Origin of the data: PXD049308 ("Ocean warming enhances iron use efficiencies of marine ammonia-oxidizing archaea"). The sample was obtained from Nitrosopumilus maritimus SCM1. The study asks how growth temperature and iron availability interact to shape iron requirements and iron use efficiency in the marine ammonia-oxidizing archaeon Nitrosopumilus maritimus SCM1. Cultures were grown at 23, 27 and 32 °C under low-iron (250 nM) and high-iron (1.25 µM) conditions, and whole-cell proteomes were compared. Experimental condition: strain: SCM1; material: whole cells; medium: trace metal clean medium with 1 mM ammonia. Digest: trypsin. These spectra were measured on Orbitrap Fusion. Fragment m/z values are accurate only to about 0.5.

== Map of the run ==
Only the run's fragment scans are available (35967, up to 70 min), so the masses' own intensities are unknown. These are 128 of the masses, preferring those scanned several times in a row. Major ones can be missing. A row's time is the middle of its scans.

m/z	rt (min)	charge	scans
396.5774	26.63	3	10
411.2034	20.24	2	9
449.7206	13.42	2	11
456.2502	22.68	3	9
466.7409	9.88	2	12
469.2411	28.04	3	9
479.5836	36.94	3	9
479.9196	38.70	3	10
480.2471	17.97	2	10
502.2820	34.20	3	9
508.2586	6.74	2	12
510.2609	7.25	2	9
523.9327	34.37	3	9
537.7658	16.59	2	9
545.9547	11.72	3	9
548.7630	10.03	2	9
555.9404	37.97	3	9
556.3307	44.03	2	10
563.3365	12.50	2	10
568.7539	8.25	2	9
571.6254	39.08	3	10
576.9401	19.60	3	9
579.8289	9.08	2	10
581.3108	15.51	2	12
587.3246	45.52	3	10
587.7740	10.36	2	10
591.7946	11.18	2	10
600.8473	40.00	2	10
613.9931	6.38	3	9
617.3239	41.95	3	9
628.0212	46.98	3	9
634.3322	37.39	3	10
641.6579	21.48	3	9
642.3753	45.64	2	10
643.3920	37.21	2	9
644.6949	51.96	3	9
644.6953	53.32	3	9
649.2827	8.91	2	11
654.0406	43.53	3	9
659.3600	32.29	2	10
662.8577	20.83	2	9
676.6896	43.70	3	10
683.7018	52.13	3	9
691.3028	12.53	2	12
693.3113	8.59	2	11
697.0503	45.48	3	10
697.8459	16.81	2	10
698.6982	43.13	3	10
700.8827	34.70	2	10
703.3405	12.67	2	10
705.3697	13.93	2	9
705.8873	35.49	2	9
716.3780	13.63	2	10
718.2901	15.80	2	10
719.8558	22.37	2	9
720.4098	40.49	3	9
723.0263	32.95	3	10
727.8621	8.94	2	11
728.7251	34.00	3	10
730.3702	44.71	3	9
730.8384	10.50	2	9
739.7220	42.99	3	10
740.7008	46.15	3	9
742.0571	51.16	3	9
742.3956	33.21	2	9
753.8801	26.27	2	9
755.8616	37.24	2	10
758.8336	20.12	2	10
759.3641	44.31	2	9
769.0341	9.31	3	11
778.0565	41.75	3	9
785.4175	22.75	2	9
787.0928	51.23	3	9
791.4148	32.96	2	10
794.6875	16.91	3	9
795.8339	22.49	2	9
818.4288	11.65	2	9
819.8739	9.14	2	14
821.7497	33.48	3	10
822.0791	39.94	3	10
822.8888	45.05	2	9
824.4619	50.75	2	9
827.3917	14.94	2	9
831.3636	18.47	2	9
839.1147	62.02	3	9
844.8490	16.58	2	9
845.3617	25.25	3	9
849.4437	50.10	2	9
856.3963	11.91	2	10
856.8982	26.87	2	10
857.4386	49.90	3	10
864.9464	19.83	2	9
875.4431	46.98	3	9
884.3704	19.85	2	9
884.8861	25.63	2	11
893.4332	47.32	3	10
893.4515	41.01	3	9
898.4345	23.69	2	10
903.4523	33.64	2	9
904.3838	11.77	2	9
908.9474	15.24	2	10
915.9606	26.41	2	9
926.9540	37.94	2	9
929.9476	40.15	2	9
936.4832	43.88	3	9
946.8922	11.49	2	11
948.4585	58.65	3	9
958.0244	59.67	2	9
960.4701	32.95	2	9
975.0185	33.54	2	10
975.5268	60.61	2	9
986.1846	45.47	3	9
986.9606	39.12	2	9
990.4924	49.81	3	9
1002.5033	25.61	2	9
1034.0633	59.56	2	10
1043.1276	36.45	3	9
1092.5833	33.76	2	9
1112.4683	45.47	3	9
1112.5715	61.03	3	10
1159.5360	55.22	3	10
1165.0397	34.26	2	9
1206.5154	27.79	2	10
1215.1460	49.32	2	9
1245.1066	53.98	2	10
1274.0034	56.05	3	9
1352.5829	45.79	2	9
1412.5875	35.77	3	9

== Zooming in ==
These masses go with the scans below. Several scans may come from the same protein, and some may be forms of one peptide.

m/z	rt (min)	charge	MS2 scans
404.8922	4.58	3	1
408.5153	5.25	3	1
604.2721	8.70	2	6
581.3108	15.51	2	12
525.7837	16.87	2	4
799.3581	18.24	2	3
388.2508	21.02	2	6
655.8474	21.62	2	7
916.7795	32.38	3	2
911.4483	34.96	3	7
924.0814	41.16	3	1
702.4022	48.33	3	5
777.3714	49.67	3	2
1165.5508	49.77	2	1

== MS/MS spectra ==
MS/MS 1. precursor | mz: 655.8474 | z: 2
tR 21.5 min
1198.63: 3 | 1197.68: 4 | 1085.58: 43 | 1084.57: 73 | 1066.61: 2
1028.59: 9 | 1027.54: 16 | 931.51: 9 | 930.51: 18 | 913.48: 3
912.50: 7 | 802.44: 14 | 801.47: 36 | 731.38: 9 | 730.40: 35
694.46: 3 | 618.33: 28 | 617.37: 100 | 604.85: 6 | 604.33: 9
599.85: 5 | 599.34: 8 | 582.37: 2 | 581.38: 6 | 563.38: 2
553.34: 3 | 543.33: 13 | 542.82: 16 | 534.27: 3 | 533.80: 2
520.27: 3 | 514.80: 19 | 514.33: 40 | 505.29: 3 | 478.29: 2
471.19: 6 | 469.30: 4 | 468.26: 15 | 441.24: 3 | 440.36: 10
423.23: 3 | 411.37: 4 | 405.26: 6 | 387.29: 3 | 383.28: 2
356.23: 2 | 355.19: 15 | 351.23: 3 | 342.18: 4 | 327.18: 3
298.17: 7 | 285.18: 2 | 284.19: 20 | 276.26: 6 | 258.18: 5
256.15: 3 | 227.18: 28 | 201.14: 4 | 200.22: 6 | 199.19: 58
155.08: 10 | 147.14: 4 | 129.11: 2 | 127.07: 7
Best candidate: LLGPEALPDEEK (secure, 99%)
Protein: A-type ATP synthase subunit A (atpA, A9A2R0)
Identified fragments:
mz,ion
147.14,y1
276.26,y2
405.26,y3
520.27,y4
617.37,y5
730.40,y6
801.47,y7
930.51,y8
1027.54,y9
514.33,y9++
1084.57,y10
542.82,y10++
1197.68,y11
227.18,b2
284.19,b3
581.38,b6
694.46,b7
129.11,y1-H2O
258.18,y2-H2O
387.29,y3-H2O
912.50,y8-H2O
1066.61,y10-H2O
563.38,b6-H2O
199.19,a2
553.34,a6
599.34,y5-H2O or y11++
582.37,b6 iso1
618.33,y5 iso1
731.38,y6 iso1
802.44,y7 iso1
931.51,y8 iso1
1028.59,y9 iso1
1085.58,y10 iso1
1198.63,y11 iso1

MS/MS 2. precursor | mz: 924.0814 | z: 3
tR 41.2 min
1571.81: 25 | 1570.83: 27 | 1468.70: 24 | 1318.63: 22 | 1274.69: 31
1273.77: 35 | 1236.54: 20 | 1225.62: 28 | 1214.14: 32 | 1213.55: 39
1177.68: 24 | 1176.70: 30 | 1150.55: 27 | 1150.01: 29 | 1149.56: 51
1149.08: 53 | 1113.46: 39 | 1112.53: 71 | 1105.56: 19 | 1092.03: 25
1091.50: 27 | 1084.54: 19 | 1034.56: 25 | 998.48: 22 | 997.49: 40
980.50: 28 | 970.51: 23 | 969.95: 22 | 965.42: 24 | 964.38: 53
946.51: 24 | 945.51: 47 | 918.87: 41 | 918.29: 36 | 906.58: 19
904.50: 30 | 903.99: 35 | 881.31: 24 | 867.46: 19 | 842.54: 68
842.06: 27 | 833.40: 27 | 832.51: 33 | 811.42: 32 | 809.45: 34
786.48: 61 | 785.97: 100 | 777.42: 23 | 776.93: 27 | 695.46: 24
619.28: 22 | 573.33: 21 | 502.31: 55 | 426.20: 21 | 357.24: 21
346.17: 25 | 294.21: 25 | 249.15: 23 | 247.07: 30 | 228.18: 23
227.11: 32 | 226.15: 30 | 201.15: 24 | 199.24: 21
Best candidate: MDVKDDEMPKLDQLDADMQEEFK (secure, 99%)
Protein: A-type ATP synthase subunit A (atpA, A9A2R0)
Identified fragments:
mz,ion
294.21,y2
811.42,y6
997.49,y8
1112.53,y9
1225.62,y10
1468.70,y12
903.99,y15++
969.95,y16++
1091.50,y18++
1149.08,y19++
1213.55,y20++
809.45,y20+++
842.54,y21+++
247.07,b2
346.17,b3
964.38,b8
980.50,b17++ or y8-NH3
918.29,precursor-H2O+++
965.42,b8 iso1
998.48,y8 iso1
1113.46,y9 iso1

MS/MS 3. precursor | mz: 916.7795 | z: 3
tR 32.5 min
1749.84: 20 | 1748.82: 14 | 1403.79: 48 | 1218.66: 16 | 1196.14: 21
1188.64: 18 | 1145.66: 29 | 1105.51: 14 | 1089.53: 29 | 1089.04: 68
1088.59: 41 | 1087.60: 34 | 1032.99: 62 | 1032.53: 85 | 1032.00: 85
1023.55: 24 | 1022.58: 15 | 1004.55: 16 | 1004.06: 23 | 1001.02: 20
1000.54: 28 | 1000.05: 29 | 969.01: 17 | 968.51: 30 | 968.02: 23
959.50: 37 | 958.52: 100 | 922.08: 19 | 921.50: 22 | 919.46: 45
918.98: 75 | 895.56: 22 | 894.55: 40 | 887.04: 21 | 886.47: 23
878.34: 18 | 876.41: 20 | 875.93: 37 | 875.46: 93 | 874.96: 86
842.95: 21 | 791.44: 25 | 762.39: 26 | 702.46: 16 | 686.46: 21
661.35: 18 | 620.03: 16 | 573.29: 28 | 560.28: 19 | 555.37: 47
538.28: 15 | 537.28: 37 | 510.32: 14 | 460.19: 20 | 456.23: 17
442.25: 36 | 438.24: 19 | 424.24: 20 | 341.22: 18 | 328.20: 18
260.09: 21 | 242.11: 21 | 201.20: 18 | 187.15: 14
Best candidate: DGSVTLIGAVSPSGGDFTEPVTTHTM[+15.9949]R (probable, 90%)
Protein: A-type ATP synthase subunit A (atpA, A9A2R0)
Identified fragments:
mz,ion
560.28,y4
661.35,y5
762.39,y6
958.52,y8
1087.60,y9
1188.64,y10
1748.82,y16
874.96,y16++
968.02,y18++
1032.00,y20++
1088.59,y21++
260.09,b3
460.19,b5
573.29,b6
686.46,b7
1000.54,b11
242.11,b3-H2O
341.22,b4-H2O
442.25,b5-H2O
555.37,b6-H2O
887.04,b19-H2O++
959.50,y8 iso1

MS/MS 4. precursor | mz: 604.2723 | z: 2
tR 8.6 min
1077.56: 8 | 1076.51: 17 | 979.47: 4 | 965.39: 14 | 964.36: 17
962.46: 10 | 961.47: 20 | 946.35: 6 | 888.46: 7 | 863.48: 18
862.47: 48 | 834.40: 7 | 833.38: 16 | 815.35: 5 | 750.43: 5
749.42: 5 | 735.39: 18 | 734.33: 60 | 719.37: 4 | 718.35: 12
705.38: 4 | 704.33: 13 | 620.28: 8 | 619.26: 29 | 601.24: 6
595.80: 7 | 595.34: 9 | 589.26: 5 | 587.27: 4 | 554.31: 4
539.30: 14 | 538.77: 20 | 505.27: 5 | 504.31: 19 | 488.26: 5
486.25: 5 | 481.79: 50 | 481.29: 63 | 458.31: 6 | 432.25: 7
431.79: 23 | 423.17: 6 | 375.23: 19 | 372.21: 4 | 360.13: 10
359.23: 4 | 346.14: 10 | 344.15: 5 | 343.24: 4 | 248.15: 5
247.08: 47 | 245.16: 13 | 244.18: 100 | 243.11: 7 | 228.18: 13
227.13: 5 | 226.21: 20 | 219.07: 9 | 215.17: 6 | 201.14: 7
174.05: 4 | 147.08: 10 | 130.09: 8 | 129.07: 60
Relative to scan 2, this peptide measures about 1562.69 Da lighter. Shared peaks include scan 2's b2, b3 and b8. Shifted by that mass, divided by the ion's charge: scan 2's y20++ to 431.79 (y7++ here).
Best candidate: MDVKDDEMPK (secure, 99%)
Protein: A-type ATP synthase subunit A (atpA, A9A2R0)
Identified fragments:
mz,ion
147.08,y1
244.18,y2
375.23,y3
504.31,y4
619.26,y5
734.33,y6
862.47,y7
431.79,y7++
961.47,y8
481.29,y8++
1076.51,y9
538.77,y9++
247.08,b2
346.14,b3
589.26,b5
704.33,b6
833.38,b7
964.36,b8
129.07,y1-H2O
226.21,y2-H2O
486.25,y4-H2O
601.24,y5-H2O
815.35,b7-H2O
946.35,b8-H2O
219.07,a2
595.34,precursor-H2O++
505.27,y4 iso1
620.28,y5 iso1
705.38,b6 iso1
735.39,y6 iso1
834.40,b7 iso1
863.48,y7 iso1
962.46,y8 iso1
1077.56,y9 iso1

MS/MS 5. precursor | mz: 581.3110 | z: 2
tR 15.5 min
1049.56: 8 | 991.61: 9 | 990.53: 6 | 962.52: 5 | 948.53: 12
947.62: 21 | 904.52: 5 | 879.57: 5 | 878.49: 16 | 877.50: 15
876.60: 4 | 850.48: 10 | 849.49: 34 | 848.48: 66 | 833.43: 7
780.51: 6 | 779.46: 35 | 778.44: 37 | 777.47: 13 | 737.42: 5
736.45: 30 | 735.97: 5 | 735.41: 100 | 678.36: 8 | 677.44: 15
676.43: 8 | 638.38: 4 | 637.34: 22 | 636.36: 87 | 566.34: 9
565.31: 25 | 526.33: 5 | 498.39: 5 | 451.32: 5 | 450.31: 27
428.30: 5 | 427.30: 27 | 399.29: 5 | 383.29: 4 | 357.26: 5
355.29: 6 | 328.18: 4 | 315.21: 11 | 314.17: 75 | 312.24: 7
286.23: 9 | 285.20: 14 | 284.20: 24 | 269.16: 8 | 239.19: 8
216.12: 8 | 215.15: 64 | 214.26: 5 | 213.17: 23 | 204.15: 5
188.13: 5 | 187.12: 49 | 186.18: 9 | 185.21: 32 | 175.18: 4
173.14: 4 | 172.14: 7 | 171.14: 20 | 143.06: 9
Best candidate: DVVLVADSTSR (secure, 99%)
Protein: A-type ATP synthase subunit A (atpA, A9A2R0)
Identified fragments:
mz,ion
175.18,y1
450.31,y4
565.31,y5
636.36,y6
735.41,y7
848.48,y8
947.62,y9
215.15,b2
314.17,b3
427.30,b4
526.33,b5
187.12,a2
399.29,a4
498.39,a5
428.30,b4 iso1
451.32,y4 iso1
566.34,y5 iso1
637.34,y6 iso1
849.49,y8 iso1
948.53,y9 iso1

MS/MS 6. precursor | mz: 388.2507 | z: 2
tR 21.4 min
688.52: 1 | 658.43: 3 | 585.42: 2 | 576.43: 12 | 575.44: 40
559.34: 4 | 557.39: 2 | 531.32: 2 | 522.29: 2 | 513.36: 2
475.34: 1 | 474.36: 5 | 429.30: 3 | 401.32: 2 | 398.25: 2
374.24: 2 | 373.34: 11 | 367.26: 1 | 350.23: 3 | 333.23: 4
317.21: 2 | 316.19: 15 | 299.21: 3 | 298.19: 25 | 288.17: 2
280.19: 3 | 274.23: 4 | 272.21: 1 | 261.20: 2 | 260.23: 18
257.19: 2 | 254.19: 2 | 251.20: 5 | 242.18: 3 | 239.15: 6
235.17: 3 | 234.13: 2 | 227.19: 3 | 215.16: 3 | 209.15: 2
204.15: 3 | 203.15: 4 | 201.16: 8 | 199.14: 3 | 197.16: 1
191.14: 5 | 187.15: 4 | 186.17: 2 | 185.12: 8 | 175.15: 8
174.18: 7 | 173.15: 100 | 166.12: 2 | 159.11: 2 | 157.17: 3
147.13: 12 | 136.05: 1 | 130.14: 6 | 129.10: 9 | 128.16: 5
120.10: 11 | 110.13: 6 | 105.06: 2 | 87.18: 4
Best candidate: SITTLLK (secure, 99%)
Protein: A-type ATP synthase subunit A (atpA, A9A2R0)
Identified fragments:
mz,ion
147.13,y1
260.23,y2
373.34,y3
474.36,y4
575.44,y5
201.16,b2
129.10,y1-H2O
242.18,y2-H2O
557.39,y5-H2O
173.15,a2
274.23,a3
374.24,y3 iso1
475.34,y4 iso1
576.43,y5 iso1

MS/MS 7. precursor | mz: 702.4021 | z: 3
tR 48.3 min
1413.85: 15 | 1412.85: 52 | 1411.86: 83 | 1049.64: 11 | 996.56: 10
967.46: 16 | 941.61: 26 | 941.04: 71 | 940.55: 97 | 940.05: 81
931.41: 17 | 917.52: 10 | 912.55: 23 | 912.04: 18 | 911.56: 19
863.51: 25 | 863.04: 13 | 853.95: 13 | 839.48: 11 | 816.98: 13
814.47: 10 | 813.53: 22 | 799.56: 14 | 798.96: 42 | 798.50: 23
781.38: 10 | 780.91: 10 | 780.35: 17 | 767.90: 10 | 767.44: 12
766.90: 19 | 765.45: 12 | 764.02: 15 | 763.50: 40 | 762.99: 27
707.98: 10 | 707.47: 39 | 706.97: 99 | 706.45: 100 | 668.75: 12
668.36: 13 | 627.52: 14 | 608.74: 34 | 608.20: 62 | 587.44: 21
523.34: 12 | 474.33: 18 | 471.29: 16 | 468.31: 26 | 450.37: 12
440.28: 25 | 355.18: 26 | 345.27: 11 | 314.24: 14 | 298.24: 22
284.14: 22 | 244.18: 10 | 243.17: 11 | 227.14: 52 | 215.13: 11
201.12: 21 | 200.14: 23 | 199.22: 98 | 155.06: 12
Compared with scan 1, the neutral mass is about 794.50 Da heavier. Recurring here: scan 1's b2 and b3. Shifted by that mass, divided by the ion's charge: that scan's y1 to 941.61 (y8 here), y5 to 1411.86 (y12 here), y9++ to 911.56 (y16++ here), y10++ to 940.05 (y17++ here).
Best candidate: LLGPEALPDEEKLILEVAR (secure, 99%)
Protein: A-type ATP synthase subunit A (atpA, A9A2R0)
Identified fragments:
mz,ion
345.27,y3
474.33,y4
587.44,y5
813.53,y7
941.61,y8
1411.86,y12
706.45,y12++
762.99,y13++
798.50,y14++
863.04,y15++
911.56,y16++
608.20,y16+++
940.05,y17++
996.56,y18++
227.14,b2
284.14,b3
853.95,y15-H2O++
199.22,a2
471.29,y8++ or y12+++
814.47,y7 iso1
1412.85,y12 iso1

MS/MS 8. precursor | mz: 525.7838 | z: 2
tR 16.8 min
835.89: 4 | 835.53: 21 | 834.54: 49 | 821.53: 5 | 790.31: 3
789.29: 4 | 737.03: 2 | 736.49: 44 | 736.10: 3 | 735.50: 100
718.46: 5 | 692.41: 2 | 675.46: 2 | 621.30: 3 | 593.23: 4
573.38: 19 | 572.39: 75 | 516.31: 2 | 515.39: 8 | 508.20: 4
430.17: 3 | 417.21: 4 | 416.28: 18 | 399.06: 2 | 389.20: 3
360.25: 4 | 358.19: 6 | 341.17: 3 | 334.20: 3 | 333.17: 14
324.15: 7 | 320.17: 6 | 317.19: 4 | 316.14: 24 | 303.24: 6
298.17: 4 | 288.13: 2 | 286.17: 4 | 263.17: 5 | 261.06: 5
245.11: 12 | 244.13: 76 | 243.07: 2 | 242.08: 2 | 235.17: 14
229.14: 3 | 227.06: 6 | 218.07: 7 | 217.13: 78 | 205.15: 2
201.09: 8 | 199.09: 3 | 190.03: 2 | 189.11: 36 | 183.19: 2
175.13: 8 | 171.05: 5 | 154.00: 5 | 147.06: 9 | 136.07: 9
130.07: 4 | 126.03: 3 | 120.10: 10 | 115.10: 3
Best candidate: SEVYGVLQR (secure, 99%)
Protein: A-type ATP synthase subunit A (atpA, A9A2R0)
Identified fragments:
mz,ion
175.13,y1
303.24,y2
416.28,y3
515.39,y4
572.39,y5
735.50,y6
834.54,y7
217.13,b2
316.14,b3
286.17,y2-NH3
718.46,y6-NH3
199.09,b2-H2O
298.17,b3-H2O
189.11,a2
288.13,a3
136.07,immonium Y
417.21,y3 iso1
516.31,y4 iso1
573.38,y5 iso1
835.53,y7 iso1

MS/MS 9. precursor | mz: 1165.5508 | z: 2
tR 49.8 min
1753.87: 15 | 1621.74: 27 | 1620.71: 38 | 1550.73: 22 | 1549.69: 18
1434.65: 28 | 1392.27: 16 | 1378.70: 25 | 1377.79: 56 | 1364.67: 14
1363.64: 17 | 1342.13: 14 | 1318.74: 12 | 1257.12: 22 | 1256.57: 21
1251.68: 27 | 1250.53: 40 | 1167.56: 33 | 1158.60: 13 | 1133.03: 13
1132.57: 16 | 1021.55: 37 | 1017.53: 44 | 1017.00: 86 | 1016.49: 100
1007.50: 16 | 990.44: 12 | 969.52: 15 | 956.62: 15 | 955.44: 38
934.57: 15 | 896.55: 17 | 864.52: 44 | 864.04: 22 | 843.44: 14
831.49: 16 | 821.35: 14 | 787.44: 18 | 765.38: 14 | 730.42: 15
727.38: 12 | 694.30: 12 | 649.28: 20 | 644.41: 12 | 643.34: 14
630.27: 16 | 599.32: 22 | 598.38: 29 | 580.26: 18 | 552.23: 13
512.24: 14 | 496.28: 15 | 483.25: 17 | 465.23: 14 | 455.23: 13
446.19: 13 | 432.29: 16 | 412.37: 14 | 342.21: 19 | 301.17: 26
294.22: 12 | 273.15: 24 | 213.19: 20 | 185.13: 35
Best candidate: HYPSINWMNSYSGYLADIAK (uncertain, 60%); alternatively something unlisted (uncertain, 40%)
Protein: A-type ATP synthase subunit A (atpA, A9A2R0), if the peptide is right
Identified fragments:
mz,ion
446.19,y4
630.27,y6
301.17,b2
598.38,b5
580.26,b5-H2O
694.30,b6-H2O
273.15,a2

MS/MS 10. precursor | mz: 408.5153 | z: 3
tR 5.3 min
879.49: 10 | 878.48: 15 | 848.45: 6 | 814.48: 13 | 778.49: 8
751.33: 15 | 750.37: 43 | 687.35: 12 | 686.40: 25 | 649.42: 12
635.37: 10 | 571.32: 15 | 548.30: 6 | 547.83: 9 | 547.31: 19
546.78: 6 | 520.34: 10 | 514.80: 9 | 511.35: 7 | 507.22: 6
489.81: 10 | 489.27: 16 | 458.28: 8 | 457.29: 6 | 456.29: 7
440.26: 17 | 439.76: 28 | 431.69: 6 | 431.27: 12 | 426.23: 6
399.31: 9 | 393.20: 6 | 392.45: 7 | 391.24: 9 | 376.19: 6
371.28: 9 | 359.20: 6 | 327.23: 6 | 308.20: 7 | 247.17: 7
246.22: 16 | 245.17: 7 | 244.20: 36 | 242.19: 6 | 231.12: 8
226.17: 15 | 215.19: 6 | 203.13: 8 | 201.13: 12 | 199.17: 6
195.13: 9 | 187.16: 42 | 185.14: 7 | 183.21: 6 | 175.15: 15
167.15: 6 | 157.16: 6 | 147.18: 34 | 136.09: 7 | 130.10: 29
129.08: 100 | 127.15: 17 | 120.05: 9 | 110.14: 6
Relative to scan 4, the neutral mass is about 15.99 Da heavier. The peaks in common include that scan's y1 and y2. Moved by the same mass: scan 4's y3 to 391.24, y4 to 520.34, y5 to 635.37, y6 to 750.37, y7 to 878.48.
Best candidate: MDVKDDEM[+15.9949]PK (secure, 99%)
Protein: A-type ATP synthase subunit A (atpA, A9A2R0)
Identified fragments:
mz,ion
147.18,y1
244.20,y2
391.24,y3
520.34,y4
635.37,y5
750.37,y6
878.48,y7
439.76,y7++
489.27,y8++
546.78,y9++
129.08,y1-H2O
226.17,y2-H2O
456.29,b4-H2O
571.32,b5-H2O
751.33,y6 iso1
879.49,y7 iso1

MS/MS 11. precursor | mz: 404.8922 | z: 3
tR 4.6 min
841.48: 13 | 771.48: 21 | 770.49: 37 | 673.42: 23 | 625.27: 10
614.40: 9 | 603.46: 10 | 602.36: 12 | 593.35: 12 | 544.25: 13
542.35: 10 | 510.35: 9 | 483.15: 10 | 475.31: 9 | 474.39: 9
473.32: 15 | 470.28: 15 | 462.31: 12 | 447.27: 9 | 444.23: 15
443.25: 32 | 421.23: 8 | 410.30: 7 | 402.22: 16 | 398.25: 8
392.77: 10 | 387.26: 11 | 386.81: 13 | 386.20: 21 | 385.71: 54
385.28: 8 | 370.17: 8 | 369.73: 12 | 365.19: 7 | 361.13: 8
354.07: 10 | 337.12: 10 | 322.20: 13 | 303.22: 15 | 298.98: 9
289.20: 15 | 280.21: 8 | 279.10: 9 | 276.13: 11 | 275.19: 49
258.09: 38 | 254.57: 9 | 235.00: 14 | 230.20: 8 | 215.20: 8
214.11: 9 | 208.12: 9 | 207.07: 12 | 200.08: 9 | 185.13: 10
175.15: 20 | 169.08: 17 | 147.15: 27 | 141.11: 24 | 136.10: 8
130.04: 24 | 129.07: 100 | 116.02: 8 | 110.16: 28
Best candidate: AGRVRAAGSPDR (secure, 99%)
Protein: A-type ATP synthase subunit A (atpA, A9A2R0)
Identified fragments:
mz,ion
175.15,y1
602.36,y6
673.42,y7
337.12,y7++
129.07,b2
462.31,b10++
361.13,b8-H2O++

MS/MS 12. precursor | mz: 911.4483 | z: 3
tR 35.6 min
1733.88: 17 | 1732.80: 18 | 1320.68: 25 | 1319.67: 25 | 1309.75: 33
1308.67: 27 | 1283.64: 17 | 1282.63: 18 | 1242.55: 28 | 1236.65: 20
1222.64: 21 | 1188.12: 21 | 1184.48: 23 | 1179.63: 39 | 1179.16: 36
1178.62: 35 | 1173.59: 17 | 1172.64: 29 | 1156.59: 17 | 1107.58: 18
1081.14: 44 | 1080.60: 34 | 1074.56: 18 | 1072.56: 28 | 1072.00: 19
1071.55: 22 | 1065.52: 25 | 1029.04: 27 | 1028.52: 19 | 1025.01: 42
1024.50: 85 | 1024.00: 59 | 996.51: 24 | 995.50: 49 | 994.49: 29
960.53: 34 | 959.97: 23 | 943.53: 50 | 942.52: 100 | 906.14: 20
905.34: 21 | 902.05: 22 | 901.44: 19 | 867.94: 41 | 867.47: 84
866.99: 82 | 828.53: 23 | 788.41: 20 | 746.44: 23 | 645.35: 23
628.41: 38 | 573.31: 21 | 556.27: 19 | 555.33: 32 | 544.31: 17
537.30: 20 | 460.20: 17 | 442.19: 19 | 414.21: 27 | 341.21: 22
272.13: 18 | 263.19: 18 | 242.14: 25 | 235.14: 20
Relative to scan 3, the neutral mass is about 15.99 Da lighter. Shared peaks include that scan's b5 and b6. Shifted by that mass: scan 3's y4 to 544.31, y5 to 645.35, y8 to 942.52, y9 to 1071.55, y10 to 1172.64.
Best candidate: DGSVTLIGAVSPSGGDFTEPVTTHTMR (secure, 99%)
Protein: A-type ATP synthase subunit A (atpA, A9A2R0)
Identified fragments:
mz,ion
544.31,y4
645.35,y5
942.52,y8
1071.55,y9
1172.64,y10
1319.67,y11
1732.80,y16
866.99,y16++
959.97,y18++
995.50,y19++
1024.00,y20++
1080.60,y21++
460.20,b5
573.31,b6
1184.48,b13
901.44,y17-H2O++
242.14,b3-H2O
341.21,b4-H2O
442.19,b5-H2O
555.33,b6-H2O
746.44,y6 or y13++
943.53,y8 iso1
1173.59,y10 iso1
1320.68,y11 iso1
1733.88,y16 iso1

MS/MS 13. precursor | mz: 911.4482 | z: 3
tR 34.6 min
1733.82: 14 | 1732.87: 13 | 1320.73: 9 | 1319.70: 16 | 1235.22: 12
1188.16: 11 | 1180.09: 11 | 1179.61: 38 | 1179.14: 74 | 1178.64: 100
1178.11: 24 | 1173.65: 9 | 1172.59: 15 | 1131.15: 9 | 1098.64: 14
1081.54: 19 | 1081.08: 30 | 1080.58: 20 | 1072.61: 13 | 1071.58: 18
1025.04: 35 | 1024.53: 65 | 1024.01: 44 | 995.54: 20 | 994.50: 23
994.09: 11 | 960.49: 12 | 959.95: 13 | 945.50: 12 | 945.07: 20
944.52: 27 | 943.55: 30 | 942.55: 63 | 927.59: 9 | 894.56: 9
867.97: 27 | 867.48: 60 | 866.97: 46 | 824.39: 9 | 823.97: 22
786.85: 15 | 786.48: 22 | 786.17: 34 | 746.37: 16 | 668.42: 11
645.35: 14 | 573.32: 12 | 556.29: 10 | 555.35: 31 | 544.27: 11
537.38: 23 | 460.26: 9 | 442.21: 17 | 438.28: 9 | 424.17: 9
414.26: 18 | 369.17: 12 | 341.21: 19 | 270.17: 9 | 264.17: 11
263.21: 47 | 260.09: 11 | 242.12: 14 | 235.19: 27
Same precursor as scan 12. Recurring here: that scan's y9, y10, y11, y16, y16++, y18++, y20++ and y21++.
Best candidate: DGSVTLIGAVSPSGGDFTEPVTTHTMR (secure, 99%)
Protein: A-type ATP synthase subunit A (atpA, A9A2R0)
Identified fragments:
mz,ion
544.27,y4
645.35,y5
746.37,y6
942.55,y8
1071.58,y9
1172.59,y10
1319.70,y11
1732.87,y16
866.97,y16++
959.95,y18++
1024.01,y20++
1080.58,y21++
260.09,b3
460.26,b5
573.32,b6
994.09,b21++
1178.64,y23-H2O++
242.12,b3-H2O
341.21,b4-H2O
442.21,b5-H2O
555.35,b6-H2O
668.42,b7-H2O
556.29,b6-H2O iso1
943.55,y8 iso1
1072.61,y9 iso1
1173.65,y10 iso1
1320.73,y11 iso1
1733.82,y16 iso1

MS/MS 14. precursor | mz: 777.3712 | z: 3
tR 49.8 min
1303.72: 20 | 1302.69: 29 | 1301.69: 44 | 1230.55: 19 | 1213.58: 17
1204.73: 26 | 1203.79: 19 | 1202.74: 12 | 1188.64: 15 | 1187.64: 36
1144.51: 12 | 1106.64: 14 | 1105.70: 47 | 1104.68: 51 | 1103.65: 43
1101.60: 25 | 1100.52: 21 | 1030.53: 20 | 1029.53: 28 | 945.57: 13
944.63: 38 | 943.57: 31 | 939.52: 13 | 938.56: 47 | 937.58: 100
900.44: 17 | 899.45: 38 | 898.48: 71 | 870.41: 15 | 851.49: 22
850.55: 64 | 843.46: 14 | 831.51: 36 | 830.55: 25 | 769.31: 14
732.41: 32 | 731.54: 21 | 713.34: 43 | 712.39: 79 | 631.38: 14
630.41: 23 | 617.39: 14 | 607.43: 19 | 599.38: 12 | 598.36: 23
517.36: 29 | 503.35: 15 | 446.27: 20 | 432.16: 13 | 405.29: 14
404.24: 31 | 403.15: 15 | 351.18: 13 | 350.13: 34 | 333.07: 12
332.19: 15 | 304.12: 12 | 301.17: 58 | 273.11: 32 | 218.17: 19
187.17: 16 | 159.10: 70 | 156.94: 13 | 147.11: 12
Best candidate: HYPSINWMNSYSGYLADIAK (secure, 99%)
Protein: A-type ATP synthase subunit A (atpA, A9A2R0)
Identified fragments:
mz,ion
147.11,y1
218.17,y2
446.27,y4
517.36,y5
630.41,y6
850.55,y8
937.58,y9
1100.52,y10
1187.64,y11
1301.69,y12
301.17,b2
598.36,b5
712.39,b6
898.48,b7
1029.53,b8
1230.55,b10
769.31,b13++
1213.58,b10-NH3
273.11,a2
159.10,immonium W
713.34,b6 iso1
851.49,y8 iso1
899.45,b7 iso1
938.56,y9 iso1
1030.53,b8 iso1
1188.64,y11 iso1
1302.69,y12 iso1

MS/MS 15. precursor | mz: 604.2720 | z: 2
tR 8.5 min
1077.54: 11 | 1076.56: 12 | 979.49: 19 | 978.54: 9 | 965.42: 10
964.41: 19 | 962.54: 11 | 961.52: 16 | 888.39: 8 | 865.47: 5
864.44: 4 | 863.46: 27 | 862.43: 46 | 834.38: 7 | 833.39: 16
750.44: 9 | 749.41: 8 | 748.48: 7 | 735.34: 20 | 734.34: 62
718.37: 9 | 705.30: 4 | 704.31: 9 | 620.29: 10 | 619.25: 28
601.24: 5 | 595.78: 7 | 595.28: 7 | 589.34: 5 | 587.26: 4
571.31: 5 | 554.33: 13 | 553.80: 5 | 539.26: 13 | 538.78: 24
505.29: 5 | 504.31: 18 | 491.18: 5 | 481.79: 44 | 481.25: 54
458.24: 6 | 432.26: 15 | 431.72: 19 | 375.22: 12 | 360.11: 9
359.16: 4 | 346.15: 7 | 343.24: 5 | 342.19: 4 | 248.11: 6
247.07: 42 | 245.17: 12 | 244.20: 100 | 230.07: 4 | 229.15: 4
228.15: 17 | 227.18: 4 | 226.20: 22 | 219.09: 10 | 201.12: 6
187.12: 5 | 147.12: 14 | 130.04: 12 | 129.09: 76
Same precursor as scan 4 and at about the same time. Recurring here: that scan's y5, y6, y7, y7++, y8, y8++, y9 and y9++.
Best candidate: MDVKDDEMPK (secure, 99%)
Protein: A-type ATP synthase subunit A (atpA, A9A2R0)
Identified fragments:
mz,ion
147.12,y1
244.20,y2
375.22,y3
504.31,y4
619.25,y5
734.34,y6
862.43,y7
431.72,y7++
961.52,y8
481.25,y8++
1076.56,y9
538.78,y9++
247.07,b2
346.15,b3
589.34,b5
704.31,b6
833.39,b7
964.41,b8
129.09,y1-H2O
226.20,y2-H2O
601.24,y5-H2O
571.31,b5-H2O
219.09,a2
595.28,precursor-H2O++
505.29,y4 iso1
620.29,y5 iso1
705.30,b6 iso1
735.34,y6 iso1
834.38,b7 iso1
863.46,y7 iso1
962.54,y8 iso1
965.42,b8 iso1

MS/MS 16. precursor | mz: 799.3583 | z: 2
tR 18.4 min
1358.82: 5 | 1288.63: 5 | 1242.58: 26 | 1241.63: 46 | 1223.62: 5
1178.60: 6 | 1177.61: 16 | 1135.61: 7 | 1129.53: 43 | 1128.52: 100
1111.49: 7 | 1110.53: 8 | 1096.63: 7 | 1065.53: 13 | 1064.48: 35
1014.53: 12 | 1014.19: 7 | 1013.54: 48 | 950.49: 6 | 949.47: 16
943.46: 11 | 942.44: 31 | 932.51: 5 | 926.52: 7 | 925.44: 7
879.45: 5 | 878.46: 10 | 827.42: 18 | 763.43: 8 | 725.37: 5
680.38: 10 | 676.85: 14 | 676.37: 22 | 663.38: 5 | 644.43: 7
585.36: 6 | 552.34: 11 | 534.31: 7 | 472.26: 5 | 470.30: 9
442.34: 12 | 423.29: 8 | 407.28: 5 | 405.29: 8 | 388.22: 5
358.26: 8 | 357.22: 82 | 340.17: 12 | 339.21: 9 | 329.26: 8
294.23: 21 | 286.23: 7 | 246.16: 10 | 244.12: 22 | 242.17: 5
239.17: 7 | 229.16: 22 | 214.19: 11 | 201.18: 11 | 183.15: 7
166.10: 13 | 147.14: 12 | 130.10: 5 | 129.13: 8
Best candidate: LDQLDADM[+15.9949]QEEFK (secure, 99%)
Protein: A-type ATP synthase subunit A (atpA, A9A2R0)
Identified fragments:
mz,ion
147.14,y1
294.23,y2
423.29,y3
552.34,y4
680.38,y5
827.42,y6
942.44,y7
1013.54,y8
1128.52,y9
1241.63,y10
229.16,b2
357.22,b3
470.30,b4
585.36,b5
129.13,y1-H2O
405.29,y3-H2O
534.31,y4-H2O
663.38,y5-NH3
925.44,y7-NH3
1110.53,y9-H2O
1223.62,y10-H2O
676.37,y11-H2O++
339.21,b3-H2O
340.17,b3-NH3
201.18,a2
329.26,a3
442.34,a4
358.26,b3 iso1
943.46,y7 iso1
1129.53,y9 iso1
1242.58,y10 iso1

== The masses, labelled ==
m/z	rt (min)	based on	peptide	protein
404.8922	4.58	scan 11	AGRVRAAGSPDR	atpA
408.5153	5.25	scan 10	MDVKDDEM[+15.9949]PK	atpA
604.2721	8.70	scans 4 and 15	MDVKDDEMPK	atpA
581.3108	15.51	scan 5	DVVLVADSTSR	atpA
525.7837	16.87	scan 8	SEVYGVLQR	atpA
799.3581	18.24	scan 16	LDQLDADM[+15.9949]QEEFK	atpA
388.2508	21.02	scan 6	SITTLLK	atpA
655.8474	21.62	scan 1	LLGPEALPDEEK	atpA
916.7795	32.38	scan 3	DGSVTLIGAVSPSGGDFTEPVTTHTM[+15.9949]R	atpA
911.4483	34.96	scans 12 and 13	DGSVTLIGAVSPSGGDFTEPVTTHTMR	atpA
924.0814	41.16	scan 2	MDVKDDEMPKLDQLDADMQEEFK	atpA
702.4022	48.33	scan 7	LLGPEALPDEEKLILEVAR	atpA
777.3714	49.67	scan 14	HYPSINWMNSYSGYLADIAK	atpA
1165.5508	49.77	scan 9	HYPSINWMNSYSGYLADIAK (uncertain)	atpA, if the peptide is right

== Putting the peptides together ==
- Scans 1, 2, 3, 4, 5, 6, 7, 8, 10, 11, 12, 13, 14, 15 and 16: 11 peptides of A-type ATP synthase subunit A (atpA, A9A2R0). These scans cover residues 325-335, 371-409, 426-445, 460-468, 478-496, 552-558 and 561-583 of its 592 residues. Scan 9 may belong here too.